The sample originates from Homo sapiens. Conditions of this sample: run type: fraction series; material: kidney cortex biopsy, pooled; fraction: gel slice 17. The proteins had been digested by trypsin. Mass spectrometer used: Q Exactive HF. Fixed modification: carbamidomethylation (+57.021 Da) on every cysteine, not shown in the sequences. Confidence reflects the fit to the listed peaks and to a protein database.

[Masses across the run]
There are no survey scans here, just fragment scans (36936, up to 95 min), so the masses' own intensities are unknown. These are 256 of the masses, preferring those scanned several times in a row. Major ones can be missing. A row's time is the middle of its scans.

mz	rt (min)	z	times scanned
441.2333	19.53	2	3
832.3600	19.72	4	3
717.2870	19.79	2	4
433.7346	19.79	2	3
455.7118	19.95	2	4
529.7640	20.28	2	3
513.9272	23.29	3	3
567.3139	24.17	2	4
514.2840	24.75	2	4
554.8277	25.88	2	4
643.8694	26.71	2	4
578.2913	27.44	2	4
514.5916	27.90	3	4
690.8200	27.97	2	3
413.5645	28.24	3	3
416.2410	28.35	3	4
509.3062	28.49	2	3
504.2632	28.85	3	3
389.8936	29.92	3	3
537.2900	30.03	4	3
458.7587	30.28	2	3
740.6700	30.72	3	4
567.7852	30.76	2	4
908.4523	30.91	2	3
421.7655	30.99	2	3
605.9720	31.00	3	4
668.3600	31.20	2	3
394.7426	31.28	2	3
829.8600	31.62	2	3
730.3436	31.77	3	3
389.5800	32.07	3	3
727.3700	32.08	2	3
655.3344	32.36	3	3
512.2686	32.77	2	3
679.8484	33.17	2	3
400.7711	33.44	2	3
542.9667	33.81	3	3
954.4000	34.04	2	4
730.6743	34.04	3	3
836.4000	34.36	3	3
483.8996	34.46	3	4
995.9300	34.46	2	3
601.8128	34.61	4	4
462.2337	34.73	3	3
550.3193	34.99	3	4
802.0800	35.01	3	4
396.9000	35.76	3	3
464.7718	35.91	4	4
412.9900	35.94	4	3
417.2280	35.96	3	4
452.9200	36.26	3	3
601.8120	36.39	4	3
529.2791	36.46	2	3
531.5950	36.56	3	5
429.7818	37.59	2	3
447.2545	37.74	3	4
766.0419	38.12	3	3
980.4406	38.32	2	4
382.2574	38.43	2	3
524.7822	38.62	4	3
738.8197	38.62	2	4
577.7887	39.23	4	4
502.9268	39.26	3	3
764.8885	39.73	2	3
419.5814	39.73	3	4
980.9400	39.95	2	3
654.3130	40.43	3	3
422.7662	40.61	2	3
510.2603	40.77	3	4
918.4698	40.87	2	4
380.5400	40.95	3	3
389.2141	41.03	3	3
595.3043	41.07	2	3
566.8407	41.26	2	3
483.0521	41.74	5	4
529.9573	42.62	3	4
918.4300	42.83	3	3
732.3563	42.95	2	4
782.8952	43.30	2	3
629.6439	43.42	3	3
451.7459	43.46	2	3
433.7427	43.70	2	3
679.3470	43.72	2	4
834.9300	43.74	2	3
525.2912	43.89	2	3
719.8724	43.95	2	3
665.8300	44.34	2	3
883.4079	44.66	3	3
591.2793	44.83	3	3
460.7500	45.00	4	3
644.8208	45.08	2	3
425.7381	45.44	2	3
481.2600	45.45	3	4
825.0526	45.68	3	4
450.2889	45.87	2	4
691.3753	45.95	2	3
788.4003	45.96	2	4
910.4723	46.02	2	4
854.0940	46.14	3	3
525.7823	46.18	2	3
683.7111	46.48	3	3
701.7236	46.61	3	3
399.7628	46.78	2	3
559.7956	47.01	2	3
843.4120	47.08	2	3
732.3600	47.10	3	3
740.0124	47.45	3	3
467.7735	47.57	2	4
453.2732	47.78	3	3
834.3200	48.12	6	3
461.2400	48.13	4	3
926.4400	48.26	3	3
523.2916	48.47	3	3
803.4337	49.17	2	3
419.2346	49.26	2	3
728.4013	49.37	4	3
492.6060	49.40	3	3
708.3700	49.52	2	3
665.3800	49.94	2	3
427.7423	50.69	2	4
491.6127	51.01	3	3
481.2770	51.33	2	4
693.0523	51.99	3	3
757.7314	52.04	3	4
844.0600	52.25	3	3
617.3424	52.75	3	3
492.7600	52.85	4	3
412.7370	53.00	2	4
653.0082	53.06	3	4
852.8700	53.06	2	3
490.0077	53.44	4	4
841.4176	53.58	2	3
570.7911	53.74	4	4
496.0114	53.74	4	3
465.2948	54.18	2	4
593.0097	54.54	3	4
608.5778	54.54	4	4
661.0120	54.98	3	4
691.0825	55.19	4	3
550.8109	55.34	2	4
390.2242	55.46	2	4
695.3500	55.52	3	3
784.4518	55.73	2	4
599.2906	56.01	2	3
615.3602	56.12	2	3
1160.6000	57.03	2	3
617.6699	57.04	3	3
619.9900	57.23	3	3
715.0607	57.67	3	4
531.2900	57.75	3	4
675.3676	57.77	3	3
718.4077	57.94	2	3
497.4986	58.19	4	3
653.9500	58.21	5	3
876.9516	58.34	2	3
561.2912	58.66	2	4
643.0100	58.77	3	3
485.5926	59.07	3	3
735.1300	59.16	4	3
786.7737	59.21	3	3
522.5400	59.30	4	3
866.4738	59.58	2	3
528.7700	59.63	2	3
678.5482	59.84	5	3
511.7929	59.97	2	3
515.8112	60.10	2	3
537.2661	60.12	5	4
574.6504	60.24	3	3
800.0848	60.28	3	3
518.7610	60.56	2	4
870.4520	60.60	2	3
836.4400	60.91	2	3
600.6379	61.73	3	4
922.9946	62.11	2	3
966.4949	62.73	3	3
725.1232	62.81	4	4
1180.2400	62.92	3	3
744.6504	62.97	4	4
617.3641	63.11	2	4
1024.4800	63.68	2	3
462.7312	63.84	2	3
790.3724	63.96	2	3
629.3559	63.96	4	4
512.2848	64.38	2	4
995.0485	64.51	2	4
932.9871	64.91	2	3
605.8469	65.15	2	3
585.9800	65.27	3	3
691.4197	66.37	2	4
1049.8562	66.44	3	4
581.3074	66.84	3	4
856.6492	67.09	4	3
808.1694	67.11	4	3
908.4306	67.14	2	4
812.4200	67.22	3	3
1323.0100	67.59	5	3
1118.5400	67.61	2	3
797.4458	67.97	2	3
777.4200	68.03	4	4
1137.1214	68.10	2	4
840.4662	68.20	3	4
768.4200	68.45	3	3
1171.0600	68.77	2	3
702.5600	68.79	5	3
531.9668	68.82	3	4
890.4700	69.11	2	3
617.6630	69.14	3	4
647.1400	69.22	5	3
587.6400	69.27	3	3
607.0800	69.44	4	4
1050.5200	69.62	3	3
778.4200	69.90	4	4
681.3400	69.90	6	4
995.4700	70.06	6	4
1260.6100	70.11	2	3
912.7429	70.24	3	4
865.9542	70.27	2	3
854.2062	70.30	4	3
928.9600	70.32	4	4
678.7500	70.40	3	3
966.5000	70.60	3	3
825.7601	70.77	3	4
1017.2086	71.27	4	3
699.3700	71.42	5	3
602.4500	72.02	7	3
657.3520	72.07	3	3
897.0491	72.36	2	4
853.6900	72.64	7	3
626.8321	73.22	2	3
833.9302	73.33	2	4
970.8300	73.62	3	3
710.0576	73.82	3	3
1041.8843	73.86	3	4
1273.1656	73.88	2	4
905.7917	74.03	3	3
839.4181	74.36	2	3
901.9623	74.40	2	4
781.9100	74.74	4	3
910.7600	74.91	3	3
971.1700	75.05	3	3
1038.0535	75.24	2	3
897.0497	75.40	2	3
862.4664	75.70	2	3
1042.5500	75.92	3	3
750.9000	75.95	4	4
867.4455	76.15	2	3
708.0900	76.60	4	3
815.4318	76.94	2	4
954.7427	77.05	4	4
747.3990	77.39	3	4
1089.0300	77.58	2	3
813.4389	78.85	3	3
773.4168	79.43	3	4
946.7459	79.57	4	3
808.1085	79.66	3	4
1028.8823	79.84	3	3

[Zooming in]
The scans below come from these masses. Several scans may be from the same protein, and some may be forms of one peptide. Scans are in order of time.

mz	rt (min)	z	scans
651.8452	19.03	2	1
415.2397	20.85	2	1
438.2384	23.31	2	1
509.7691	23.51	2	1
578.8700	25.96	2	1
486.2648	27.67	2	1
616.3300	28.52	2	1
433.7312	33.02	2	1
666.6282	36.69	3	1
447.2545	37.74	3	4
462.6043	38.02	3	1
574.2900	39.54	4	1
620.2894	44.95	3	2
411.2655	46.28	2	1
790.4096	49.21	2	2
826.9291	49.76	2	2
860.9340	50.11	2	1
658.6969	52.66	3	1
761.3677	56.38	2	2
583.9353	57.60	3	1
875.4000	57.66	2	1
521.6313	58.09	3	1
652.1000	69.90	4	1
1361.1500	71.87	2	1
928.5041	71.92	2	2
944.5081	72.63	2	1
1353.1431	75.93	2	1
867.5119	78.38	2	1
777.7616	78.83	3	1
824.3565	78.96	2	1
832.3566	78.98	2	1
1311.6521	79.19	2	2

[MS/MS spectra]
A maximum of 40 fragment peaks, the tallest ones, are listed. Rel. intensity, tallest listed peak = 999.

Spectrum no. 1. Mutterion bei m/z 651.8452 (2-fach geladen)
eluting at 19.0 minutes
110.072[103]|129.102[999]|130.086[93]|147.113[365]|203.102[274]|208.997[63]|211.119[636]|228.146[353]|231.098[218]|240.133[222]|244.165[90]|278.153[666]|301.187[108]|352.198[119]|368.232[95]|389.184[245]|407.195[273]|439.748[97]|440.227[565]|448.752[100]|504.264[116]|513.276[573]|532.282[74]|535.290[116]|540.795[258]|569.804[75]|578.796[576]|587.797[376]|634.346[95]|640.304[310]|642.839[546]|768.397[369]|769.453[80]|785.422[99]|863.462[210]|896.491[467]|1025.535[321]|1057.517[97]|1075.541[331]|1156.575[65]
Match: ARPDAEKKEMK [0.99]
Assigned peaks: 147.113 -> y1, 278.153 -> y2, 407.195 -> y3, 535.290 -> y4, 863.462 -> y7, 1075.541 -> y9, 228.146 -> b2, 440.227 -> b4, 640.304 -> b6, 768.397 -> b7, 896.491 -> b8, 448.752 -> b8²⁺, 1025.535 -> b9, 513.276 -> b9²⁺, 1156.575 -> b10, 578.796 -> b10²⁺, 129.102 -> y1-H2O, 130.086 -> y1-NH3, 389.184 -> y3-H2O, 211.119 -> b2-NH3, 439.748 -> b8-H2O²⁺, 504.264 -> b9-H2O²⁺, 642.839 -> parent-H2O²⁺

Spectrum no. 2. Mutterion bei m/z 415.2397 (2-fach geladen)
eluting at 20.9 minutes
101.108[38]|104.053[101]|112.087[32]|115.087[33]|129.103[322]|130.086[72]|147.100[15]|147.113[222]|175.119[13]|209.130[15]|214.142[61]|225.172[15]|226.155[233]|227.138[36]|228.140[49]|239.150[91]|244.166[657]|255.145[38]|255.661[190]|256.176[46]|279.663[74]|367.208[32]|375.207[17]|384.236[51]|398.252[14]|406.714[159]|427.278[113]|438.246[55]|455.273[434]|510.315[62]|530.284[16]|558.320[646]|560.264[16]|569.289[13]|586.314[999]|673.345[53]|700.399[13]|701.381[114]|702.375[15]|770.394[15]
Match: VRQAMPK [0.99]
Assigned peaks: 147.113 -> y1, 244.166 -> y2, 375.207 -> y3, 256.176 -> b2, 384.236 -> b3, 455.273 -> b4, 228.140 -> b4²⁺, 586.314 -> b5, 129.103 -> y1-H2O, 130.086 -> y1-NH3, 226.155 -> y2-H2O, 227.138 -> y2-NH3, 239.150 -> b2-NH3, 367.208 -> b3-NH3, 438.246 -> b4-NH3, 569.289 -> b5-NH3, 427.278 -> a4, 558.320 -> a5, 101.108 -> imm K, 104.053 -> imm M, 112.087 -> imm R-NH3

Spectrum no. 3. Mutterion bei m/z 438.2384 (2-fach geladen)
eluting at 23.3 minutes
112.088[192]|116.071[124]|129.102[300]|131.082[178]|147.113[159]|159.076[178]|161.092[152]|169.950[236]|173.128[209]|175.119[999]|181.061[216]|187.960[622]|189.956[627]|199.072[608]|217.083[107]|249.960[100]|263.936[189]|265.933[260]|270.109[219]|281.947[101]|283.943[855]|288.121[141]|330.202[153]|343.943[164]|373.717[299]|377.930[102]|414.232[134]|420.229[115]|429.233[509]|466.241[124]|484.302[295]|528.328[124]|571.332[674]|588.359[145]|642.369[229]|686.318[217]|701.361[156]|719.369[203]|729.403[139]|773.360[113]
Match: [+42.0106]-SSASGLRR [0.98]
Assigned peaks: 175.119 -> y1, 588.359 -> y5, 330.202 -> y6²⁺, 373.717 -> y7²⁺, 217.083 -> b2, 288.121 -> b3, 701.361 -> b7, 484.302 -> y4-NH3, 571.332 -> y5-NH3, 642.369 -> y6-NH3, 729.403 -> y7-NH3, 199.072 -> b2-H2O, 270.109 -> b3-H2O, 429.233 -> parent-H2O²⁺, 131.082 -> int. SA-CO, 159.076 -> int. SA, 112.088 -> imm R-NH3

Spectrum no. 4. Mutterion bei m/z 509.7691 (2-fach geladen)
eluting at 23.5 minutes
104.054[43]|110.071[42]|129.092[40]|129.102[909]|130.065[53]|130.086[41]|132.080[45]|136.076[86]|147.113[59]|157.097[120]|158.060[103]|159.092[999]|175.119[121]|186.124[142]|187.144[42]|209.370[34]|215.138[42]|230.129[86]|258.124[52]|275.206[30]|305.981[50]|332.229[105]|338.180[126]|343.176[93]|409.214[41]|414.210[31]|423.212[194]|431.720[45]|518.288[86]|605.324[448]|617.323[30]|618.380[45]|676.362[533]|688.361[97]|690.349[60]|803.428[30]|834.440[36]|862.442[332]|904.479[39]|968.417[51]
Match: GVWASGEGKK [0.99]
Assigned peaks: 147.113 -> y1, 275.206 -> y2, 332.229 -> y3, 518.288 -> y5, 605.324 -> y6, 676.362 -> y7, 862.442 -> y8, 431.720 -> y8²⁺, 157.097 -> b2, 343.176 -> b3, 414.210 -> b4, 130.086 -> y1-NH3, 423.212 -> y8-NH3²⁺, 129.102 -> a2, 186.124 -> int. GK, 230.129 -> int. WA-CO, 258.124 -> int. WA, 159.092 -> imm W

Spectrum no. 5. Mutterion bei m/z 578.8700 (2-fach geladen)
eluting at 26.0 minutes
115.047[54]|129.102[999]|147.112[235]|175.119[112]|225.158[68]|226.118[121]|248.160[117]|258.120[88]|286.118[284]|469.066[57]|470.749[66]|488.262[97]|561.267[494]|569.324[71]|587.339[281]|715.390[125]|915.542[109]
Match: KLTVKPIETK [0.90]
Assigned peaks: 147.112 -> y1, 248.160 -> y2, 587.339 -> y5, 915.542 -> y8, 129.102 -> y1-H2O, 569.324 -> y5-H2O, 225.158 -> b2-NH3

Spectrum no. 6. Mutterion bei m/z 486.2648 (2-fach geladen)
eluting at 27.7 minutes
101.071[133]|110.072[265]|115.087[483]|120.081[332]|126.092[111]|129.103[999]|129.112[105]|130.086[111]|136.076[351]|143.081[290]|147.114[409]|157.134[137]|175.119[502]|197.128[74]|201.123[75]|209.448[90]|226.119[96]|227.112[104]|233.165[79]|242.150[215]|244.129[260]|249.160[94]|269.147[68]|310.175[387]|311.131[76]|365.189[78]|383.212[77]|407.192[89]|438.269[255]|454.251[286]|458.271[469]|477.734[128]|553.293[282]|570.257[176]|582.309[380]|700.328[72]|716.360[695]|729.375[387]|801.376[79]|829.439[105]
Match: AAIYDKYK [0.99]
Assigned peaks: 147.114 -> y1, 310.175 -> y2, 438.269 -> y3, 553.293 -> y4, 716.360 -> y5, 829.439 -> y6, 143.081 -> b2, 129.103 -> y1-H2O, 130.086 -> y1-NH3, 115.087 -> a2, 407.192 -> int. YDK, 570.257 -> int. YDKY, 136.076 -> imm Y

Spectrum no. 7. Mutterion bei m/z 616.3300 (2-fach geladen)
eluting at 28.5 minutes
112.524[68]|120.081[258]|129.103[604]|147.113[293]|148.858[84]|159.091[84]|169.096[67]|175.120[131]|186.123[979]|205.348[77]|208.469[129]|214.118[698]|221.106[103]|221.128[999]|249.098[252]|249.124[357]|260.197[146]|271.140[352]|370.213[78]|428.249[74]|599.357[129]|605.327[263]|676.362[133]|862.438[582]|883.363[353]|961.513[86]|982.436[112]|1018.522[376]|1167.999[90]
Against scan 4, this peptide measures about 213.12 Da heavier. Recurring here: that scan's y1, y6, y7 and y8. Moved by the same mass: that scan's b2 to 370.213 (b4 here).
Match: NVGVWASGEGKK [0.90]
Assigned peaks: 147.113 -> y1, 605.327 -> y6, 676.362 -> y7, 862.438 -> y8, 961.513 -> y9, 1018.522 -> y10, 214.118 -> b2, 271.140 -> b3, 370.213 -> b4, 129.103 -> y1-H2O, 186.123 -> a2, 159.091 -> imm W

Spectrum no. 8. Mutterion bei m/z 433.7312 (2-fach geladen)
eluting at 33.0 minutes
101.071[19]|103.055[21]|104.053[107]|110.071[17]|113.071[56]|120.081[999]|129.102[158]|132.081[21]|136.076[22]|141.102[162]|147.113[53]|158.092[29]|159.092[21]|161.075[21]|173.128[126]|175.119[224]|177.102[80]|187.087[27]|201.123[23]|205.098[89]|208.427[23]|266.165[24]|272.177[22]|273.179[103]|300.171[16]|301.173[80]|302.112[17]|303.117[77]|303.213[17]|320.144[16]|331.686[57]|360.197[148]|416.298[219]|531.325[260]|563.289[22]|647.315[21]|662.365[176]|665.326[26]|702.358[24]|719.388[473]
Match: FGMDLKR [0.99]
Assigned peaks: 175.119 -> y1, 303.213 -> y2, 416.298 -> y3, 531.325 -> y4, 266.165 -> y4²⁺, 662.365 -> y5, 331.686 -> y5²⁺, 719.388 -> y6, 360.197 -> y6²⁺, 205.098 -> b2, 158.092 -> y1-NH3, 702.358 -> y6-NH3, 187.087 -> b2-H2O, 177.102 -> a2, 104.053 -> imm M, 120.081 -> imm F

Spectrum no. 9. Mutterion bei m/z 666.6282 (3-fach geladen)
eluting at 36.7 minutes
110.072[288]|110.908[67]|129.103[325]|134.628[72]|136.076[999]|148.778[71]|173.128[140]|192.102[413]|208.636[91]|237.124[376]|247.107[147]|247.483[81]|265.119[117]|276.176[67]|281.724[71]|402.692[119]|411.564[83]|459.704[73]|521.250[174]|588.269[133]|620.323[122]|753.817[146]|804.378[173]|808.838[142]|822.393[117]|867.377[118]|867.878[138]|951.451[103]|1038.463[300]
Match: YTVQDESHSEW[+15.9949]VSCVR [0.90]
Assigned peaks: 521.250 -> y4, 620.323 -> y5, 822.393 -> y6, 951.451 -> y7, 1038.463 -> y8, 588.269 -> y9²⁺, 753.817 -> y12²⁺, 867.377 -> y14²⁺, 265.119 -> b2, 804.378 -> y6-H2O, 402.692 -> y6-H2O²⁺, 808.838 -> y13-H2O²⁺, 247.107 -> b2-H2O, 237.124 -> a2, 110.072 -> imm H, 136.076 -> imm Y, 867.878 -> y14²⁺+i

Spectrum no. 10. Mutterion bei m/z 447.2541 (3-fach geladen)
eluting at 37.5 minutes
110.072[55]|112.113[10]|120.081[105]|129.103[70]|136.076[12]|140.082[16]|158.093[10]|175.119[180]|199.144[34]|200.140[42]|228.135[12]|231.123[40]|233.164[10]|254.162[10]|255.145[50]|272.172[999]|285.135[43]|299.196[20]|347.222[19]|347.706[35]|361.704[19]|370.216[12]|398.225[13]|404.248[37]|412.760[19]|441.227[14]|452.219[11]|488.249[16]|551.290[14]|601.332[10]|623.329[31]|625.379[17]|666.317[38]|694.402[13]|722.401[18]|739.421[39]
Match: VKHFLNITDPR [0.99]
Assigned peaks: 175.119 -> y1, 272.172 -> y2, 488.249 -> y4, 601.332 -> y5, 625.379 -> b5, 739.421 -> b6, 370.216 -> b6²⁺, 158.093 -> y1-NH3, 254.162 -> y2-H2O, 255.145 -> y2-NH3, 347.222 -> b3-H2O, 722.401 -> b6-NH3, 361.704 -> b6-NH3²⁺, 200.140 -> int. LN-CO, 228.135 -> int. LN, 285.135 -> int. HF, 110.072 -> imm H, 120.081 -> imm F

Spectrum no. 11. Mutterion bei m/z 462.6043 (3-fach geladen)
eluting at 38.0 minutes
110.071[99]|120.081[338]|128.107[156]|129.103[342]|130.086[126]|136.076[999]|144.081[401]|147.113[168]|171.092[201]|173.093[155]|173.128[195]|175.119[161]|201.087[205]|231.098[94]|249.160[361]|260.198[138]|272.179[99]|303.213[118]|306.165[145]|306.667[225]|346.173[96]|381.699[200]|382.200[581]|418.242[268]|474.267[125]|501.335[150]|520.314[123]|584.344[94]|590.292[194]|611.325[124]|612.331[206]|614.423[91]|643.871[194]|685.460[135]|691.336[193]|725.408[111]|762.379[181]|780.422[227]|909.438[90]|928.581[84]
Match: VTEQDKAILQLK [0.99]
Assigned peaks: 147.113 -> y1, 260.198 -> y2, 501.335 -> y4, 614.423 -> y5, 685.460 -> y6, 928.581 -> y8, 643.871 -> y11²⁺, 129.103 -> y1-H2O, 130.086 -> y1-NH3, 520.314 -> y9-NH3²⁺, 584.344 -> y10-H2O²⁺, 173.128 -> a2

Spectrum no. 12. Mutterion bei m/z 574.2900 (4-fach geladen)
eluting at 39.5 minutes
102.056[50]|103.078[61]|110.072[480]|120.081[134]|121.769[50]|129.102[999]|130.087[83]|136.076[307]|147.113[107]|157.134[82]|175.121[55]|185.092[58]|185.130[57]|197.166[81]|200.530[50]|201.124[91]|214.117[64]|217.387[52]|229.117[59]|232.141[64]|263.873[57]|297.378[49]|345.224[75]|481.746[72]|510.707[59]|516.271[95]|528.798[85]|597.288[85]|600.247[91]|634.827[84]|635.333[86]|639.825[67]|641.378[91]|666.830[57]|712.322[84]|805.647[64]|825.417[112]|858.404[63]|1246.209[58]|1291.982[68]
Match: KLYDSAFHPDTGEKM[+15.9949]NVIGR [0.90]
Assigned peaks: 175.121 -> y1, 232.141 -> y2, 345.224 -> y3, 666.830 -> y12²⁺, 825.417 -> b7, 481.746 -> b8²⁺, 641.378 -> y6-CH4SO, 102.056 -> imm E, 110.072 -> imm H, 120.081 -> imm F, 136.076 -> imm Y

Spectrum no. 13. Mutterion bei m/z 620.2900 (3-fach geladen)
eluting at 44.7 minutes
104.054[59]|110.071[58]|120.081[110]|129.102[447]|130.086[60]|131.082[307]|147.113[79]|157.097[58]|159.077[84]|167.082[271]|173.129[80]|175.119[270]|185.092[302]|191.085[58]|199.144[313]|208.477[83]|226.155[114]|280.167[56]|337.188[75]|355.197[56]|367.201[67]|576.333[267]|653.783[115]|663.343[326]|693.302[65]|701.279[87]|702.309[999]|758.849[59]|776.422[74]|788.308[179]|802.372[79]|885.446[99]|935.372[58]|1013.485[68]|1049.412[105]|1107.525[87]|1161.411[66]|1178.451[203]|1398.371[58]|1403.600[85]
Match: not identified

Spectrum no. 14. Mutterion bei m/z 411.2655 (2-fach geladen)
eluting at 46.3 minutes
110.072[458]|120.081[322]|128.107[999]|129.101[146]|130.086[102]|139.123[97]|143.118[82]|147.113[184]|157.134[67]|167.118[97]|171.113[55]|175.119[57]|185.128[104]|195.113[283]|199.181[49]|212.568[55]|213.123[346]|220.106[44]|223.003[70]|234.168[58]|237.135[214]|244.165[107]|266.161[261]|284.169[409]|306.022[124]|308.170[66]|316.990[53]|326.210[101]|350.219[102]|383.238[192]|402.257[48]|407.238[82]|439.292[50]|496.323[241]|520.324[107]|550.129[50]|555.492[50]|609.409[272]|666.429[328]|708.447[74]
Match: [+42.0106]-IGLIVHK [0.85]
Assigned peaks: 147.113 -> y1, 284.169 -> y2, 383.238 -> y3, 496.323 -> y4, 609.409 -> y5, 666.429 -> y6, 213.123 -> b2, 326.210 -> b3, 439.292 -> b4, 129.101 -> y1-H2O, 130.086 -> y1-NH3, 266.161 -> y2-H2O, 195.113 -> b2-H2O, 128.107 -> a1, 185.128 -> a2, 402.257 -> parent-H2O²⁺, 143.118 -> int. GL-CO, 171.113 -> int. GL, 237.135 -> int. VH, 350.219 -> int. IVH, 110.072 -> imm H

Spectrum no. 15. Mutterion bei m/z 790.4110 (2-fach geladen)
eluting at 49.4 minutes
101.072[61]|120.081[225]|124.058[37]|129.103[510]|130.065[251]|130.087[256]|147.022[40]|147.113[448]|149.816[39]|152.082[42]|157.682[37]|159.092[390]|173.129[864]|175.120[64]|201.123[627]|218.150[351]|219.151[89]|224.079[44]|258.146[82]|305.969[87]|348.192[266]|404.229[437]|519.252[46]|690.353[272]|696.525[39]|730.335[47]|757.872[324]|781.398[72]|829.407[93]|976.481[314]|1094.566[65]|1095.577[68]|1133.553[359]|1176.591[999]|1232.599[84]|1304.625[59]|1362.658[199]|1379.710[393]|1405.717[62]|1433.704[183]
Match: TVFVSERELDWAK [0.99]
Assigned peaks: 147.113 -> y1, 218.150 -> y2, 404.229 -> y3, 519.252 -> y4, 1133.553 -> y9, 690.353 -> y11²⁺, 201.123 -> b2, 348.192 -> b3, 1176.591 -> b10, 1362.658 -> b11, 1433.704 -> b12, 129.103 -> y1-H2O, 130.087 -> y1-NH3, 173.129 -> a2, 1405.717 -> a12, 781.398 -> parent-H2O²⁺, 120.081 -> imm F, 159.092 -> imm W

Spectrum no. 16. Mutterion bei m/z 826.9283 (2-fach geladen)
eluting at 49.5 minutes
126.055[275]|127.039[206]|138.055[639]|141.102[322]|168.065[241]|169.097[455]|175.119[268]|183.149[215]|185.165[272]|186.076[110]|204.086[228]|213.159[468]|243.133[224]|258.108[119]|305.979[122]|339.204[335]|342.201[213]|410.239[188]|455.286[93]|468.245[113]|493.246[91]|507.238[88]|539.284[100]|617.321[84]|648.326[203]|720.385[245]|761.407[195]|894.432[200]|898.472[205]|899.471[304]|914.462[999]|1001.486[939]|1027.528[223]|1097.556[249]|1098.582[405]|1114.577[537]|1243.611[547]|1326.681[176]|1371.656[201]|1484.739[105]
Match: APLQELSPAEEEALR [0.99]
Assigned peaks: 175.119 -> y1, 617.321 -> y5, 914.462 -> y8, 1001.486 -> y9, 1114.577 -> y10, 1243.611 -> y11, 1371.656 -> y12, 1484.739 -> y13, 169.097 -> b2, 410.239 -> b4, 539.284 -> b5, 1097.556 -> y10-NH3, 141.102 -> a2, 243.133 -> int. EL, 258.108 -> int. QE, 339.204 -> int. PLQ, 468.245 -> int. PLQE

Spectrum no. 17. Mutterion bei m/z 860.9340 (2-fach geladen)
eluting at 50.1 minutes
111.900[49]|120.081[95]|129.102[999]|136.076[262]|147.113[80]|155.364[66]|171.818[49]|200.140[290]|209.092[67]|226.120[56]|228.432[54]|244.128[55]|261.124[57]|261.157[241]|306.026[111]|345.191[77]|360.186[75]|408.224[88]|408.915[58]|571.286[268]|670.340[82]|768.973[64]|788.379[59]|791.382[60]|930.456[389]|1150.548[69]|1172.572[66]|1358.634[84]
Match: AKYGELEPYVYFNK [0.90]
Assigned peaks: 147.113 -> y1, 261.157 -> y2, 408.224 -> y3, 571.286 -> y4, 930.456 -> y7, 200.140 -> b2, 791.382 -> b7, 129.102 -> y1-H2O, 244.128 -> y2-NH3, 345.191 -> b3-H2O, 261.124 -> int. PY, 120.081 -> imm F, 136.076 -> imm Y

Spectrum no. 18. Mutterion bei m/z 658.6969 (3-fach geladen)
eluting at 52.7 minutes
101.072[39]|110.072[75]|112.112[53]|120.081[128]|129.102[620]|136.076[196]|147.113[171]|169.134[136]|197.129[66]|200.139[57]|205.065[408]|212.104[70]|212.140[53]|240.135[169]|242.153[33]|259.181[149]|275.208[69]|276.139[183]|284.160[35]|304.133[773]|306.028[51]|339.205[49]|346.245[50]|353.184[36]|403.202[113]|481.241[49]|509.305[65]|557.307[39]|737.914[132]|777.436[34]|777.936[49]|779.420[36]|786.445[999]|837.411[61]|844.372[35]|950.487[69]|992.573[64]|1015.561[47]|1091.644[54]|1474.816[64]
Match: M[+15.9949]GVVPPGTQVEQLLYAKK [0.99]
Assigned peaks: 147.113 -> y1, 275.208 -> y2, 346.245 -> y3, 509.305 -> y4, 992.573 -> y8, 1091.644 -> y9, 1474.816 -> y13, 737.914 -> y13²⁺, 786.445 -> y14²⁺, 205.065 -> b2, 304.133 -> b3, 403.202 -> b4, 129.102 -> y1-H2O, 777.436 -> y14-H2O²⁺, 777.936 -> y14-NH3²⁺, 240.135 -> b3-CH4SO, 339.205 -> b4-CH4SO, 276.139 -> a3, 169.134 -> int. VP-CO, 197.129 -> int. VP, 200.139 -> int. AK, 353.184 -> int. PPGT, 481.241 -> int. PPGTQ, 101.072 -> imm Q, 136.076 -> imm Y

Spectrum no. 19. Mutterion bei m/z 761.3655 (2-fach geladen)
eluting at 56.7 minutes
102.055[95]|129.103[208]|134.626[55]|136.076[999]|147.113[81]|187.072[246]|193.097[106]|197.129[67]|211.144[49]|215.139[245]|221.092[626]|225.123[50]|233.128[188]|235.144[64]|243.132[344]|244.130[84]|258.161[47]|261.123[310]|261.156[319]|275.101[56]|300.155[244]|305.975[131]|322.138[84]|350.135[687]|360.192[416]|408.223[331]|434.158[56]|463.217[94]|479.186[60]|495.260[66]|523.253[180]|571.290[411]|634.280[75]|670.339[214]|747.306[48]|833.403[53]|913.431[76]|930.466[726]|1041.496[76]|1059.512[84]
Compared with scan 17, the neutral mass is about 199.14 Da lighter. Recurring here: scan 17's y1, y2, y3, y4 and y7.
Match: YGELEPYVYFNK [0.99]
Assigned peaks: 147.113 -> y1, 261.156 -> y2, 408.223 -> y3, 571.290 -> y4, 930.466 -> y7, 1059.512 -> y8, 221.092 -> b2, 350.135 -> b3, 463.217 -> b4, 129.103 -> y1-H2O, 244.130 -> y2-NH3, 913.431 -> y7-NH3, 1041.496 -> y8-H2O, 193.097 -> a2, 322.138 -> a3, 187.072 -> int. GE, 215.139 -> int. EL-CO, 225.123 -> int. EL-H2O, 233.128 -> int. PY-CO, 243.132 -> int. EL, 261.123 -> int. PY, 300.155 -> int. GEL, 360.192 -> int. PYV, 523.253 -> int. PYVY, 102.055 -> imm E, 136.076 -> imm Y

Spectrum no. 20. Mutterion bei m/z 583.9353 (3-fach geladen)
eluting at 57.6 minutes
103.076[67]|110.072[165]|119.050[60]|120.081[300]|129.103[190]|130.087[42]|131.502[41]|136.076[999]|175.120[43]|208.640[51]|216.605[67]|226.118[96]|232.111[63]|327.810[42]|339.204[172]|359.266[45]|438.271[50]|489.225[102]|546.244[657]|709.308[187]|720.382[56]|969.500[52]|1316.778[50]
Match: KIMDWFGYYGGPCR [0.90]
Assigned peaks: 175.120 -> y1, 216.605 -> y3²⁺, 489.225 -> y4, 546.244 -> y5, 709.308 -> y6, 120.081 -> imm F, 136.076 -> imm Y

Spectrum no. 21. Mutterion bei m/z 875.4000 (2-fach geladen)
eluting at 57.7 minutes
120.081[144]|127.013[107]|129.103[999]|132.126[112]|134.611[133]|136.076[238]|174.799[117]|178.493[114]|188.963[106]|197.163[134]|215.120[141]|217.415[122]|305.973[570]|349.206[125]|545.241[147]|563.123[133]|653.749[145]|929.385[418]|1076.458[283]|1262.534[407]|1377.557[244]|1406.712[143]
Match: KIMDWFGYYGGPCR [0.90]
Assigned peaks: 929.385 -> y8, 1076.458 -> y9, 1262.534 -> y10, 1377.557 -> y11, 120.081 -> imm F, 136.076 -> imm Y

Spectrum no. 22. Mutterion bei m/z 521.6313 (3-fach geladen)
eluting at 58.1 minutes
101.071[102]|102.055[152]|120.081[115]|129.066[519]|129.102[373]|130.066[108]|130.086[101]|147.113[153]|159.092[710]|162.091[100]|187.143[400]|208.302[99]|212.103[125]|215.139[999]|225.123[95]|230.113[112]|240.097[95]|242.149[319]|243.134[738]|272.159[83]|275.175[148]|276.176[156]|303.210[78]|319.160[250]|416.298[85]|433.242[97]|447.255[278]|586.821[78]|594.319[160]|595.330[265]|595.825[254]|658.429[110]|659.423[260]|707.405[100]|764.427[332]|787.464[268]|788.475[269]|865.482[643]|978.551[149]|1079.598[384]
Match: IEIQTLTGLFKGDK [0.99]
Assigned peaks: 147.113 -> y1, 319.160 -> y3, 447.255 -> y4, 594.319 -> y5, 707.405 -> y6, 764.427 -> y7, 865.482 -> y8, 433.242 -> y8²⁺, 978.551 -> y9, 1079.598 -> y10, 243.134 -> b2, 129.102 -> y1-H2O, 130.086 -> y1-NH3, 595.330 -> y11-H2O²⁺, 595.825 -> y11-NH3²⁺, 225.123 -> b2-H2O, 215.139 -> a2, 212.103 -> int. QT-H2O, 230.113 -> int. QT, 242.149 -> int. IQ, 272.159 -> int. LTG, 101.071 -> imm Q, 102.055 -> imm E, 120.081 -> imm F

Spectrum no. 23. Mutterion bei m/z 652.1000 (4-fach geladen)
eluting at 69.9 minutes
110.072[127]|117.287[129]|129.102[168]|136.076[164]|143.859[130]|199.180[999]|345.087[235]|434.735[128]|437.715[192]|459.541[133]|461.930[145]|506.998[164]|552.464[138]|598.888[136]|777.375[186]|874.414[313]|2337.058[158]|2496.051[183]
Match: KQMDKQDPLAHPLLQWVISSNR selected as M+1 [0.45]
Assigned peaks: 874.414 -> b7, 437.715 -> b7²⁺, 110.072 -> imm H

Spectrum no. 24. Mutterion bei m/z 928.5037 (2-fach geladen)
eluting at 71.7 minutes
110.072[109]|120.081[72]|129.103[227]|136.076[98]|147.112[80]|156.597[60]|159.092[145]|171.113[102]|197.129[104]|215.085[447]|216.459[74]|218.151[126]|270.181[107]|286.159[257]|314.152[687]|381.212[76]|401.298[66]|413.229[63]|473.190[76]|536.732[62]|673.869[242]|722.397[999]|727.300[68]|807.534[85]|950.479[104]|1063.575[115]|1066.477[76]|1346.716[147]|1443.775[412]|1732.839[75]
Match: [+26.0157]-MGVVPPGTQVEQLLYAK [0.35]
Assigned peaks: 147.112 -> y1, 218.151 -> y2, 381.212 -> y3, 1346.716 -> y12, 673.869 -> y12²⁺, 1443.775 -> y13, 722.397 -> y13²⁺, 215.085 -> b2, 314.152 -> b3, 413.229 -> b4, 129.103 -> y1-H2O, 286.159 -> a3, 197.129 -> int. VP, 136.076 -> imm Y

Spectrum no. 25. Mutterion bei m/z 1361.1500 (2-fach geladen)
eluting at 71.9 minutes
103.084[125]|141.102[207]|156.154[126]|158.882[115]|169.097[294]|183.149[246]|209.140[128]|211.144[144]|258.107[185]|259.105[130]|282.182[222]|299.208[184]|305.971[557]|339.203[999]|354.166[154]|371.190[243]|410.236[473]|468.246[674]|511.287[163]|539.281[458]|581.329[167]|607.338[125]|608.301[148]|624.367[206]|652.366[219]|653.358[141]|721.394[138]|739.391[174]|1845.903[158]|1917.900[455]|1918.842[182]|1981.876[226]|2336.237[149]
Match: APLQELSPAEEEALRM[+15.9949]DFTSNGWL selected as M+1 [0.70] / APLQELSPAEEEALRMDFTSNGW[+15.9949]L selected as M+1 [0.15]
Assigned peaks (first sequence): 1981.876 -> y17, 169.097 -> b2, 282.182 -> b3, 410.236 -> b4, 539.281 -> b5, 652.366 -> b6, 739.391 -> b7, 1917.900 -> y17-CH4SO, 721.394 -> b7-H2O, 141.102 -> a2, 511.287 -> a5, 624.367 -> a6, 259.105 -> int. SNG, 339.203 -> int. PLQ, 371.190 -> int. LQE, 468.246 -> int. PLQE, 581.329 -> int. PLQEL

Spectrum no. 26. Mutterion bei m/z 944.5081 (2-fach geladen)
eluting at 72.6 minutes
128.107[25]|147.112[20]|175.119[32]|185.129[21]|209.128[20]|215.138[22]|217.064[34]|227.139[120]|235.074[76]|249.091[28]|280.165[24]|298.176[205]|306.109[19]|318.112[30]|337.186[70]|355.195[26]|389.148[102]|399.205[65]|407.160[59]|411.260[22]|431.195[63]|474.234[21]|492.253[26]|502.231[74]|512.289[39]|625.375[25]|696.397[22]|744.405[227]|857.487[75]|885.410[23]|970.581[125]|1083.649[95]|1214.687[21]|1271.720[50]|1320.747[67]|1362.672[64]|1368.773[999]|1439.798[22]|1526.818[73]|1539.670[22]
Match: ITM[+15.9949]SAPGMILLPVIMER [0.99]
Assigned peaks: 175.119 -> y1, 744.405 -> y6, 857.487 -> y7, 970.581 -> y8, 1083.649 -> y9, 1214.687 -> y10, 1271.720 -> y11, 1368.773 -> y12, 1439.798 -> y13, 1526.818 -> y14, 215.138 -> b2, 298.176 -> b3-CH4SO, 431.195 -> b4-H2O, 502.231 -> b5-H2O, 217.064 -> int. M[+15.9949]S-H2O, 235.074 -> int. M[+15.9949]S, 249.091 -> int. TM[+15.9949], 306.109 -> int. M[+15.9949]SA, 399.205 -> int. PGMI, 407.160 -> int. TM[+15.9949]SA, 512.289 -> int. PGMIL, 625.375 -> int. PGMILL

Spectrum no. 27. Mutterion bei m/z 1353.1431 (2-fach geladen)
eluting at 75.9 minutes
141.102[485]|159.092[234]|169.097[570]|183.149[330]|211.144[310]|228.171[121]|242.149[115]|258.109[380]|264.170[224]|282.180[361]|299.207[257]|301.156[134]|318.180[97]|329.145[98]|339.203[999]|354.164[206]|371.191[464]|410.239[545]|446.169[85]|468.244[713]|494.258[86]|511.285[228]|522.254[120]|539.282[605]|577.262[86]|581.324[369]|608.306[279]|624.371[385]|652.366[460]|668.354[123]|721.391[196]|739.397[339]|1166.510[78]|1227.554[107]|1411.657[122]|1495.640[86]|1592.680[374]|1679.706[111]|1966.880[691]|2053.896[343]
Relative to scan 16, this peptide measures about 1052.43 Da heavier. Shared peaks include scan 16's b2, b4 and b5. Moved by the same mass: scan 16's y1 to 1227.554 (y10 here), y8 to 1966.880 (y17 here), y9 to 2053.896 (y18 here).
Match: APLQELSPAEEEALRMDFTSN[+0.9840]GWL [0.85]
Assigned peaks: 318.180 -> y2, 577.262 -> y5, 1227.554 -> y10, 1411.657 -> y12, 1966.880 -> y17, 2053.896 -> y18, 169.097 -> b2, 282.180 -> b3, 410.239 -> b4, 539.282 -> b5, 652.366 -> b6, 739.397 -> b7, 264.170 -> b3-H2O, 522.254 -> b5-NH3, 721.391 -> b7-H2O, 141.102 -> a2, 511.285 -> a5, 624.371 -> a6, 183.149 -> int. PL-CO, 211.144 -> int. PL, 242.149 -> int. LQ, 258.109 -> int. QE, 339.203 -> int. PLQ, 371.191 -> int. LQE, 446.169 -> int. SN[+0.9840]GW, 468.244 -> int. PLQE, 581.324 -> int. PLQEL, 159.092 -> imm W

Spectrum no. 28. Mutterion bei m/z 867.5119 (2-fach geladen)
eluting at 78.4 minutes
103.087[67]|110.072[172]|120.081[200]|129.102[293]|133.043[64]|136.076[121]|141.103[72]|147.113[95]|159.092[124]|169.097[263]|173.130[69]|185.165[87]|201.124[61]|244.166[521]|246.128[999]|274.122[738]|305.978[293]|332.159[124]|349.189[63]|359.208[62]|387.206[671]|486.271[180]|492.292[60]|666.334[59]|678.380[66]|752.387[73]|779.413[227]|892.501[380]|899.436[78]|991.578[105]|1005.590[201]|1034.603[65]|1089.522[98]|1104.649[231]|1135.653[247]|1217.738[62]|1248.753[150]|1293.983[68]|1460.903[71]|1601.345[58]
Match: CILVITWIQHLIPK [0.99]
Assigned peaks: 147.113 -> y1, 244.166 -> y2, 1034.603 -> y8, 1135.653 -> y9, 1248.753 -> y10, 1460.903 -> y12, 274.122 -> b2, 387.206 -> b3, 486.271 -> b4, 129.102 -> y1-H2O, 133.043 -> a1, 246.128 -> a2, 359.208 -> a3, 492.292 -> int. IQHL, 110.072 -> imm H, 159.092 -> imm W

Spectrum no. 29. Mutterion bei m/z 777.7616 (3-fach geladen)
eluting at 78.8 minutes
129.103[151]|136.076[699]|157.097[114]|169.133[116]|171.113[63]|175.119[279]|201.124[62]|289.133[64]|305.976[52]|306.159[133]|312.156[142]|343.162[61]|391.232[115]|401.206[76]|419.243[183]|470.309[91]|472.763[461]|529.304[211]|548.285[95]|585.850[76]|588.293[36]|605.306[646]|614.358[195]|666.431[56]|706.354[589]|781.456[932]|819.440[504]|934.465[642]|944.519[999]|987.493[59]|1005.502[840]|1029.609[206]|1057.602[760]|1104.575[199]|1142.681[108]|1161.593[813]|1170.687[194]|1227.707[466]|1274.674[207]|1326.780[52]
Match: LRVTPVDYLLGVADLTGELMR [0.99]
Assigned peaks: 175.119 -> y1, 306.159 -> y2, 419.243 -> y3, 548.285 -> y4, 605.306 -> y5, 706.354 -> y6, 819.440 -> y7, 934.465 -> y8, 1005.502 -> y9, 1104.575 -> y10, 1161.593 -> y11, 1274.674 -> y12, 470.309 -> b4, 666.431 -> b6, 781.456 -> b7, 391.232 -> b7²⁺, 944.519 -> b8, 472.763 -> b8²⁺, 1057.602 -> b9, 529.304 -> b9²⁺, 1170.687 -> b10, 585.850 -> b10²⁺, 1227.707 -> b11, 614.358 -> b11²⁺, 1326.780 -> b12, 289.133 -> y2-NH3, 987.493 -> y9-H2O, 1029.609 -> a9, 129.103 -> int. GV-CO, 157.097 -> int. GV, 171.113 -> int. LG, 201.124 -> int. VT, 312.156 -> int. PVD, 343.162 -> int. GVAD, 401.206 -> int. ADLT, 136.076 -> imm Y

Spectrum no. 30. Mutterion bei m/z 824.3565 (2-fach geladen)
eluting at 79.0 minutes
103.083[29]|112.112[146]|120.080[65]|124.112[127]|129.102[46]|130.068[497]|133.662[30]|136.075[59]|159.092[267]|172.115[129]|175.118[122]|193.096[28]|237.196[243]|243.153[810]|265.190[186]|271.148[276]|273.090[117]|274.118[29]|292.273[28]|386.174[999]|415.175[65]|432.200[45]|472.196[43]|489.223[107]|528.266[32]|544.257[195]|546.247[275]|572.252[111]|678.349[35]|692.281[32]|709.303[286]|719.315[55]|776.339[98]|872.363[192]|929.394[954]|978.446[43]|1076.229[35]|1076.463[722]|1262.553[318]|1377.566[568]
Compared with scan 20, this peptide measures about 102.09 Da lighter. The peaks in common include that scan's y1, y4, y5 and y6.
Match: [+26.0157]-IMDWFGYYGGPCR [0.85]
Assigned peaks: 175.118 -> y1, 432.200 -> y3, 489.223 -> y4, 546.247 -> y5, 709.303 -> y6, 872.363 -> y7, 929.394 -> y8, 1076.463 -> y9, 1262.553 -> y10, 1377.566 -> y11, 271.148 -> b2, 386.174 -> b3, 572.252 -> b4, 719.315 -> b5, 776.339 -> b6, 415.175 -> y3-NH3, 472.196 -> y4-NH3, 692.281 -> y6-NH3, 112.112 -> a1, 243.153 -> a2, 544.257 -> a4, 120.080 -> imm F, 136.075 -> imm Y, 159.092 -> imm W

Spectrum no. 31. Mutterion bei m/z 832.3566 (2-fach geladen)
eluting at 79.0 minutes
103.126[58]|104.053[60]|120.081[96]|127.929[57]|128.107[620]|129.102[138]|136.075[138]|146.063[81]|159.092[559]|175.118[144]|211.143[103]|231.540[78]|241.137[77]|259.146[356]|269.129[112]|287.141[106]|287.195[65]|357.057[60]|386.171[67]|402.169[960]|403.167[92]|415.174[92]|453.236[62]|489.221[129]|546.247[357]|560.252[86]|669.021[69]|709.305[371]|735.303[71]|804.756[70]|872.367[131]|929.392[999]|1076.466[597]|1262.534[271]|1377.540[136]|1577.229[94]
Against scan 30, this peptide measures about 16.00 Da heavier. The peaks in common include scan 30's y1, y4, y5, y6, y7, y8, y9 and y10. Shifted by that mass: that scan's b2 to 287.141, b3 to 402.169.
Match: [+26.0157]-IM[+15.9949]DWFGYYGGPCR [0.90]
Assigned peaks: 175.118 -> y1, 489.221 -> y4, 546.247 -> y5, 709.305 -> y6, 872.367 -> y7, 929.392 -> y8, 1076.466 -> y9, 1262.534 -> y10, 287.141 -> b2, 402.169 -> b3, 415.174 -> y3-NH3, 269.129 -> b2-H2O, 259.146 -> a2, 104.053 -> imm M, 120.081 -> imm F, 136.075 -> imm Y, 159.092 -> imm W

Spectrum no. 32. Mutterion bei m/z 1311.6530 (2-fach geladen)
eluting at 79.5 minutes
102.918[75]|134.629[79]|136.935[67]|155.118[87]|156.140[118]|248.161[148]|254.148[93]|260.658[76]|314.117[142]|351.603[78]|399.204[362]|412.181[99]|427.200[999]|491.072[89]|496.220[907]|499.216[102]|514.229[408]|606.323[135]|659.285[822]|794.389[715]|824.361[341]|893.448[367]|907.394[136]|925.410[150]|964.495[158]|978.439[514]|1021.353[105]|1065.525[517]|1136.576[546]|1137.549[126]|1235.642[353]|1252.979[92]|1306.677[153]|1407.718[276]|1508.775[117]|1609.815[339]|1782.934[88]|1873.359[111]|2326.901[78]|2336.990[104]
Match: QMALSYFTATTTAVATAVGMNMLTK [0.99]
Assigned peaks: 248.161 -> y2, 606.323 -> y5, 794.389 -> y7, 893.448 -> y8, 964.495 -> y9, 1065.525 -> y10, 1136.576 -> y11, 1235.642 -> y12, 1306.677 -> y13, 1407.718 -> y14, 1508.775 -> y15, 1609.815 -> y16, 314.117 -> b3-NH3, 427.200 -> b4-NH3, 514.229 -> b5-NH3, 824.361 -> b7-NH3, 925.410 -> b8-NH3, 412.181 -> int. YFT, 499.216 -> int. SYFT

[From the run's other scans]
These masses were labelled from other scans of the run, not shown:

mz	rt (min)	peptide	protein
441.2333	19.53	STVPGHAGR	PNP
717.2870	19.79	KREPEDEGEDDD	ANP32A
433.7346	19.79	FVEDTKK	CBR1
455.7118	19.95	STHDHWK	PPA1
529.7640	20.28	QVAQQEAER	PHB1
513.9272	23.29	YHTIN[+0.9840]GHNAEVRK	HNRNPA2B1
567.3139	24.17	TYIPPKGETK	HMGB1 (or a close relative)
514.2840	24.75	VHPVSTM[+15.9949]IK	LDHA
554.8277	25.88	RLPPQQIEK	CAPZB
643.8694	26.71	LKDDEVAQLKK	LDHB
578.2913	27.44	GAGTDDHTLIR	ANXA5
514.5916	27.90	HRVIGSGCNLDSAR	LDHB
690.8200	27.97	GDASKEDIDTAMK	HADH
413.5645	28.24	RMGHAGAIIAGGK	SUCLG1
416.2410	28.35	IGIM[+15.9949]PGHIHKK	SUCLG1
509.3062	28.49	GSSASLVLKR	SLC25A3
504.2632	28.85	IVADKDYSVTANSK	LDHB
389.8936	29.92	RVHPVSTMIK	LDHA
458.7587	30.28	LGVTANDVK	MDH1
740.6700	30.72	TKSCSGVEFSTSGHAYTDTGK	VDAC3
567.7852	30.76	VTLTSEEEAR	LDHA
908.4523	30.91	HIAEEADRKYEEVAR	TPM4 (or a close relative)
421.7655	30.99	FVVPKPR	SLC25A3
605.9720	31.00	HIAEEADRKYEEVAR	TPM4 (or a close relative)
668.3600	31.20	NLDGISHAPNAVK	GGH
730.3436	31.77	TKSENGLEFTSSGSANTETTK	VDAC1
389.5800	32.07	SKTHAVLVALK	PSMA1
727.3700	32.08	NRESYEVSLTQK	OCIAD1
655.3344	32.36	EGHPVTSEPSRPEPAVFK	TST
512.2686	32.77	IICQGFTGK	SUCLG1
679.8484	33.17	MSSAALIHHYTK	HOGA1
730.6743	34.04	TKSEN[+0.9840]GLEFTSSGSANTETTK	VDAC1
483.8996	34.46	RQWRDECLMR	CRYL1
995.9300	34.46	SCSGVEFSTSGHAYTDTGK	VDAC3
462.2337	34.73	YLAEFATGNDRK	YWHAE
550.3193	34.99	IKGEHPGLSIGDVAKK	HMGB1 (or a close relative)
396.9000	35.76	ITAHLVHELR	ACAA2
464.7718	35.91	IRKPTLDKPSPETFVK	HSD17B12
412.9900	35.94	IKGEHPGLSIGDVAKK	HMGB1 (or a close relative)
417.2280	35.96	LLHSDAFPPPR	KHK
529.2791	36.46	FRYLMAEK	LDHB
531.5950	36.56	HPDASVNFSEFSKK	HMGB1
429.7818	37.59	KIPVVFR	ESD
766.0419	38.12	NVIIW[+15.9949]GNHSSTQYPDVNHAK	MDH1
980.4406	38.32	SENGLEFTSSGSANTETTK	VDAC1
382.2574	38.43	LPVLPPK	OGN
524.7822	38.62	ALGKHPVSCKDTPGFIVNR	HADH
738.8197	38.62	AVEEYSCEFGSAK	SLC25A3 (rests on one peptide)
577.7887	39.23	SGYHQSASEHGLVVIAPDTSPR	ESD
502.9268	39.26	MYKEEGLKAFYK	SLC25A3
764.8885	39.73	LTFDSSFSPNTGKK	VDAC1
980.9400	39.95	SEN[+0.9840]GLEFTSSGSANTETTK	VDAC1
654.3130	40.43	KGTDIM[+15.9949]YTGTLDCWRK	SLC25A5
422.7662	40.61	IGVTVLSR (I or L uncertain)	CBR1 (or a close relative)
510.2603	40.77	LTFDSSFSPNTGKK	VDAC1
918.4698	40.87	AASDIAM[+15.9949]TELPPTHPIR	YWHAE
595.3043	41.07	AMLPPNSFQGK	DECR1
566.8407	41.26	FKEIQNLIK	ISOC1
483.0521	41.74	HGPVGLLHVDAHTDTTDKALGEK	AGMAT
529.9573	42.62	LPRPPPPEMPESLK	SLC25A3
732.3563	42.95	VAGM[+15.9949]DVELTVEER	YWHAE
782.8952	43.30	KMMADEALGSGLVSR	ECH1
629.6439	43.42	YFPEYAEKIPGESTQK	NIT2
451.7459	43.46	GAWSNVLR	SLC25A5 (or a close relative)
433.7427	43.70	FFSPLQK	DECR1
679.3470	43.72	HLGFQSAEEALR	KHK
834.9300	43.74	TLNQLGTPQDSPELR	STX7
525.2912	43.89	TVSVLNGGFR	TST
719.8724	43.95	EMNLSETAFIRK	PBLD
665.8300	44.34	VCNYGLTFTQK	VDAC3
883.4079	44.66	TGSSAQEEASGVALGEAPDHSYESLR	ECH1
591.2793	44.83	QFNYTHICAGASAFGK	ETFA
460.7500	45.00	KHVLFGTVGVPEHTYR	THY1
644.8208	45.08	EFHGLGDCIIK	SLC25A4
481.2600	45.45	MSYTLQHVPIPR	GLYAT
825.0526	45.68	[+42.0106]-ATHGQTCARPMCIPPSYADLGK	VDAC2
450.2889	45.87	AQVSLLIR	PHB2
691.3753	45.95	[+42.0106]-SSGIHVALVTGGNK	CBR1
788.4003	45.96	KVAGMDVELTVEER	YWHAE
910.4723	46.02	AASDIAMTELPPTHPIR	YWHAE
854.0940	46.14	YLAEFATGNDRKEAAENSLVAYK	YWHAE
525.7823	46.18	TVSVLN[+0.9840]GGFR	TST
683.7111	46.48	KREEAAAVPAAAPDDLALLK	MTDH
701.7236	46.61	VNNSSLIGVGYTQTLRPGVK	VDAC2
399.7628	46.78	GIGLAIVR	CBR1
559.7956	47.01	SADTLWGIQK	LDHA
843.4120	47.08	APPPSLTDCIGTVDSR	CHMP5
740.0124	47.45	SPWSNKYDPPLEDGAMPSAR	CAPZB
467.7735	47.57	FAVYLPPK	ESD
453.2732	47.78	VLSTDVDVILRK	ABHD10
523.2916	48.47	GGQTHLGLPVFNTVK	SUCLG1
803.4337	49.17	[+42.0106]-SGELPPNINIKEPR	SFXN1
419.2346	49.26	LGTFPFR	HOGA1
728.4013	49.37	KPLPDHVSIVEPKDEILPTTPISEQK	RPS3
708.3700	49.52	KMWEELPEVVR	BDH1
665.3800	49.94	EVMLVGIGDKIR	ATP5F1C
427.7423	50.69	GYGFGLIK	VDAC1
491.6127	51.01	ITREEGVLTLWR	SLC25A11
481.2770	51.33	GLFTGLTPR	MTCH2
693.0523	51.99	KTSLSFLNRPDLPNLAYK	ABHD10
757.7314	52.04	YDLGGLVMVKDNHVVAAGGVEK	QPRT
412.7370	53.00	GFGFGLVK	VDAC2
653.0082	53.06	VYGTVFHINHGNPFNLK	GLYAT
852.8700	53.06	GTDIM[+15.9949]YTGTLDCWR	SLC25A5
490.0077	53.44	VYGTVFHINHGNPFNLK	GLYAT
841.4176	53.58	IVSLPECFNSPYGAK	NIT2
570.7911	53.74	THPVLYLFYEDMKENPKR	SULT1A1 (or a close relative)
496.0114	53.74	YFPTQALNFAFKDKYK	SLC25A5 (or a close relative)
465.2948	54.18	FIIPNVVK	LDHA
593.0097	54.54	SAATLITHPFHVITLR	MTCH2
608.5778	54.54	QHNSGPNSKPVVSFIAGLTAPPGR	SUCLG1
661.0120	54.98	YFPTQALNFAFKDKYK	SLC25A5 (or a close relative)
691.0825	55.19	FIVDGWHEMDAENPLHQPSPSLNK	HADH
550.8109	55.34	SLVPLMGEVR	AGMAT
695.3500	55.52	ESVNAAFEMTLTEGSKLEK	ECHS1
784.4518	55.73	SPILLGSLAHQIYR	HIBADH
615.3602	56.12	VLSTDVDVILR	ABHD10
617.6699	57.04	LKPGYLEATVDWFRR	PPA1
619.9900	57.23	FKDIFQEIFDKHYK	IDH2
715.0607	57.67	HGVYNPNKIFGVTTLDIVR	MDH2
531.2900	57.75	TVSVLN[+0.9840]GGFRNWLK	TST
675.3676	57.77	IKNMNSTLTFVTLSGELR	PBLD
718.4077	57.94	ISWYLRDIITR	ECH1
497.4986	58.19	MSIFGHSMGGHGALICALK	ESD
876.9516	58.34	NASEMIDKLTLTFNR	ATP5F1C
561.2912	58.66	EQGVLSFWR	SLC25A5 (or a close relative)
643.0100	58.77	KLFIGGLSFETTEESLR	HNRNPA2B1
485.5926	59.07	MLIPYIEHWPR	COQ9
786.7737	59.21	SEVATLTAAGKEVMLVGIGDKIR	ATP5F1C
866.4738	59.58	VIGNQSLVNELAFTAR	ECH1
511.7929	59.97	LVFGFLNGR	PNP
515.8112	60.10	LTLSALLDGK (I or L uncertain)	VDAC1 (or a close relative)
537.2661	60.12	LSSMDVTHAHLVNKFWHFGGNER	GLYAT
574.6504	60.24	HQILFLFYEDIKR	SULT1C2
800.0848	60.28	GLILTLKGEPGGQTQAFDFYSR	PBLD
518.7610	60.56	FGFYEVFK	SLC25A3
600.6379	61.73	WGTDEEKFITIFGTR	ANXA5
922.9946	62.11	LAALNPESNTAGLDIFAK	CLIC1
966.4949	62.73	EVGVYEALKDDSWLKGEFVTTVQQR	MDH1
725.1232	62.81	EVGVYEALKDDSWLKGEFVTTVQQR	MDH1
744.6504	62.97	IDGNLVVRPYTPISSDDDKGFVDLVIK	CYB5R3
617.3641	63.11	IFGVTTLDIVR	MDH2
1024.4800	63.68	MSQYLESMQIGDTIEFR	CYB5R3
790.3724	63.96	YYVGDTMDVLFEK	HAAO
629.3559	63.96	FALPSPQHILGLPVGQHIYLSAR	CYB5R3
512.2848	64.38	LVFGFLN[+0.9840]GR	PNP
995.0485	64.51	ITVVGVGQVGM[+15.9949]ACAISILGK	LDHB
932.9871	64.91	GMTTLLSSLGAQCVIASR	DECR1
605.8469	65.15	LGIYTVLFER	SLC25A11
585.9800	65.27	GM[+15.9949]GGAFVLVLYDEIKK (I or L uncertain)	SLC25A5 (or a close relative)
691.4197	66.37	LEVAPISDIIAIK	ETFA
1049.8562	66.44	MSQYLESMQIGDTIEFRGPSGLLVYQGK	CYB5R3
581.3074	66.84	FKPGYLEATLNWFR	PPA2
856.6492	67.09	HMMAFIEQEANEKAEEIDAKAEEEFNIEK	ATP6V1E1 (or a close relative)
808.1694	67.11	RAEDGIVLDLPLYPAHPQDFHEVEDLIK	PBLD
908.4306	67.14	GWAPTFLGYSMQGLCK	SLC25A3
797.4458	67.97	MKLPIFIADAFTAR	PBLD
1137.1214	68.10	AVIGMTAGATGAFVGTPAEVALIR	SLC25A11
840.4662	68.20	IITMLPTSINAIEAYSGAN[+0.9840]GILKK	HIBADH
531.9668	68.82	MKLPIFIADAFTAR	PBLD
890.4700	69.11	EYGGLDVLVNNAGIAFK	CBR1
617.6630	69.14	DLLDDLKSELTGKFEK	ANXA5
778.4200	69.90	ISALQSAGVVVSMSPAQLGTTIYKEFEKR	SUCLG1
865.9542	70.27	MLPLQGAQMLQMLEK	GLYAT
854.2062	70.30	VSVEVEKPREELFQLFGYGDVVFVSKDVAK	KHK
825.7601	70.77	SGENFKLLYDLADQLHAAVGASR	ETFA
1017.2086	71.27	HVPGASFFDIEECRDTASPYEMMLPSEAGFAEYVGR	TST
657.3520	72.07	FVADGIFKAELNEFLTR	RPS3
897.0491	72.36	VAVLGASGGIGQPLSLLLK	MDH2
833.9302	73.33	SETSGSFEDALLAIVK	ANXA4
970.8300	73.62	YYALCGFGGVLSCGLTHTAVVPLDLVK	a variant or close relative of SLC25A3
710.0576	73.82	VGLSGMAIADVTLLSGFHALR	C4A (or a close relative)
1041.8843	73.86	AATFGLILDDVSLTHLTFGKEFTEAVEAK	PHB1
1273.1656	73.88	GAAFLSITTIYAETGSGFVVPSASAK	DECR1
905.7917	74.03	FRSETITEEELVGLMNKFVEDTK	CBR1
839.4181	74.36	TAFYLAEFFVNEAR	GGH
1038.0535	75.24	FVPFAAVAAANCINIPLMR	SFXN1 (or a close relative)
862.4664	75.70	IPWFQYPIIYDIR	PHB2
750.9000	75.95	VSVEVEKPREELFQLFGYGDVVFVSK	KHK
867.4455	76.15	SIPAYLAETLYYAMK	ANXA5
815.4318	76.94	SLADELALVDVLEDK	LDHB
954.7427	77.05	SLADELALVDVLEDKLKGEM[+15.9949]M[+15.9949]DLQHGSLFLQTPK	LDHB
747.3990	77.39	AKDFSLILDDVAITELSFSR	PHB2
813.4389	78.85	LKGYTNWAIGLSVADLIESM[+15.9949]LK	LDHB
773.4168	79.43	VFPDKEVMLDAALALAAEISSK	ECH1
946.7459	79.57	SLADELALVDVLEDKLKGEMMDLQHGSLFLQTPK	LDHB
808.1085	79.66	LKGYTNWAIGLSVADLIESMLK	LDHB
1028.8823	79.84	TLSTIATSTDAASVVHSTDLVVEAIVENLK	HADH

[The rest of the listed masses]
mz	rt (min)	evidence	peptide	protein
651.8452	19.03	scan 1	ARPDAEKKEMK	ARPC2
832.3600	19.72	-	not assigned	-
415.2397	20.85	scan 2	VRQAMPK	HOGA1
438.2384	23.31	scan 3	[+42.0106]-SSASGLRR	CASP6
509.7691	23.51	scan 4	GVWASGEGKK	HOGA1
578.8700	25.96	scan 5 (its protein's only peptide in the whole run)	KLTVKPIETK	PSME3IP1 (rests on one peptide)
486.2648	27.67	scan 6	AAIYDKYK	MRPL28
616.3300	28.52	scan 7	NVGVWASGEGKK	HOGA1
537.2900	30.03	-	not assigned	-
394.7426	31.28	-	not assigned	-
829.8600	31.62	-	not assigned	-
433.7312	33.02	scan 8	FGMDLKR	MRPL28
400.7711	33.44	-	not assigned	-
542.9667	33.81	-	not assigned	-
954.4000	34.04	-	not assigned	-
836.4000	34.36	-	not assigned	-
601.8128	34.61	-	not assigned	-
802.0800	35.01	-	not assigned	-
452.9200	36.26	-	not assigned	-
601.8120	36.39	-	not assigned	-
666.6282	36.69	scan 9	YTVQDESHSEW[+15.9949]VSCVR	RACK1
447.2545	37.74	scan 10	VKHFLNITDPR	SFXN2
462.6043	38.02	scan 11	VTEQDKAILQLK	CHMP6
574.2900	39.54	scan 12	KLYDSAFHPDTGEKM[+15.9949]NVIGR	SFXN2
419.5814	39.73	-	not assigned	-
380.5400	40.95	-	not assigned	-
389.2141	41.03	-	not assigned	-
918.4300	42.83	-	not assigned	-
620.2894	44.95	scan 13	not assigned	-
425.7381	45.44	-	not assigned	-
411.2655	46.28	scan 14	[+42.0106]-IGLIVHK	HOGA1
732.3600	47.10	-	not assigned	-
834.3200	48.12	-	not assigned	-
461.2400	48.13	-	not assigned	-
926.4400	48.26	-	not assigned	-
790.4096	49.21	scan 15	TVFVSERELDWAK	SFXN2
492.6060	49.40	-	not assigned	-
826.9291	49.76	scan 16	APLQELSPAEEEALR	HOGA1
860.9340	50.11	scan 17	AKYGELEPYVYFNK	SFXN2
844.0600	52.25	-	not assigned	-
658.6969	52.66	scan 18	M[+15.9949]GVVPPGTQVEQLLYAKK	SFXN2
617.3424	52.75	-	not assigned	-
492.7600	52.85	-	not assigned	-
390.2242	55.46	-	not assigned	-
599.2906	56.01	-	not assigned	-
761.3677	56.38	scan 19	YGELEPYVYFNK	SFXN2
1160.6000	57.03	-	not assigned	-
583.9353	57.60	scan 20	KIMDWFGYYGGPCR	HOGA1
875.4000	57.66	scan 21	KIMDWFGYYGGPCR	HOGA1
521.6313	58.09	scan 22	IEIQTLTGLFKGDK	CASP6
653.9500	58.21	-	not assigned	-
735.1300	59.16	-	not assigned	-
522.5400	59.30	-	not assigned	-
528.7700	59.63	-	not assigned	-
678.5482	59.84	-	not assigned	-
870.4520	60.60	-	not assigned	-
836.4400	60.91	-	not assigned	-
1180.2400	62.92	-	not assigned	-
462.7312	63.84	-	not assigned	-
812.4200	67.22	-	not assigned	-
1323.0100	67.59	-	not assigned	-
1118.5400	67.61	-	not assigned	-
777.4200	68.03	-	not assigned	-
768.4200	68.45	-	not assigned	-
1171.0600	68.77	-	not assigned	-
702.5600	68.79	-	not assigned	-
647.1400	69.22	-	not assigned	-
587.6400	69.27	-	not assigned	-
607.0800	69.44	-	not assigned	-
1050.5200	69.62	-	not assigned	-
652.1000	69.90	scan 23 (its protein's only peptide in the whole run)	KQMDKQDPLAHPLLQWVISSNR selected as M+1 (only a guess)	PARP8, if the peptide is right (rests on one peptide)
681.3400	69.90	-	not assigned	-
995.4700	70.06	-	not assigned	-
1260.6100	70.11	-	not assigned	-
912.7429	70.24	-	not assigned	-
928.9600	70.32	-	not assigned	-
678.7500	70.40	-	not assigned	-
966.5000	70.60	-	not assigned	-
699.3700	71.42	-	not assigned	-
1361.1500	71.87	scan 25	APLQELSPAEEEALRM[+15.9949]DFTSNGWL selected as M+1 (site uncertain)	HOGA1
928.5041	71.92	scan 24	[+26.0157]-MGVVPPGTQVEQLLYAK (only a guess)	SFXN2, if the peptide is right
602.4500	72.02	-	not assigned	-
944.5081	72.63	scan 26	ITM[+15.9949]SAPGMILLPVIMER	SFXN2
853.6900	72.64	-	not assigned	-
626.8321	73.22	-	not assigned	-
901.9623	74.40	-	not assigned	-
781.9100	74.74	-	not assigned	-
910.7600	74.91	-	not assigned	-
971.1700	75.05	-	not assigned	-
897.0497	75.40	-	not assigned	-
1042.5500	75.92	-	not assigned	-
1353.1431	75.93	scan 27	APLQELSPAEEEALRMDFTSN[+0.9840]GWL	HOGA1
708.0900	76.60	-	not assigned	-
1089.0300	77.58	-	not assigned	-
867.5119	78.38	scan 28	CILVITWIQHLIPK	PSME2
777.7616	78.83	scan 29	LRVTPVDYLLGVADLTGELMR	TSNAX
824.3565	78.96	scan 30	[+26.0157]-IMDWFGYYGGPCR	HOGA1
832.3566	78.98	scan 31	[+26.0157]-IM[+15.9949]DWFGYYGGPCR	HOGA1
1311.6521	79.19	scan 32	QMALSYFTATTTAVATAVGMNMLTK	SFXN2

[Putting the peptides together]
- Scans 2, 4, 7, 14, 16, 20, 21, 25, 27, 30 and 31: 8 peptides of 4-hydroxy-2-oxoglutarate aldolase, mitochondrial (HOGA1, Q86XE5). These scans cover residues 21-32, 96-102, 205-211 and 290-327 of its 327 residues.
- Scans 3 and 22: 2 peptides of Caspase-6 (CASP6, P55212). These scans cover residues 2-9 and 134-147 of its 293 residues.
- Scans 6 and 8: 2 peptides of Large ribosomal subunit protein bL28m (MRPL28, Q13084). These scans cover residues 157-163 and 185-192 of its 256 residues.
- Scans 10, 12, 15, 17, 18, 19, 26 and 32: 8 peptides of Sideroflexin-2 (SFXN2, Q96NB2). These scans cover residues 24-47, 55-91, 145-169, 233-249 and 307-320 of its 322 residues. Scan 24 may belong here too.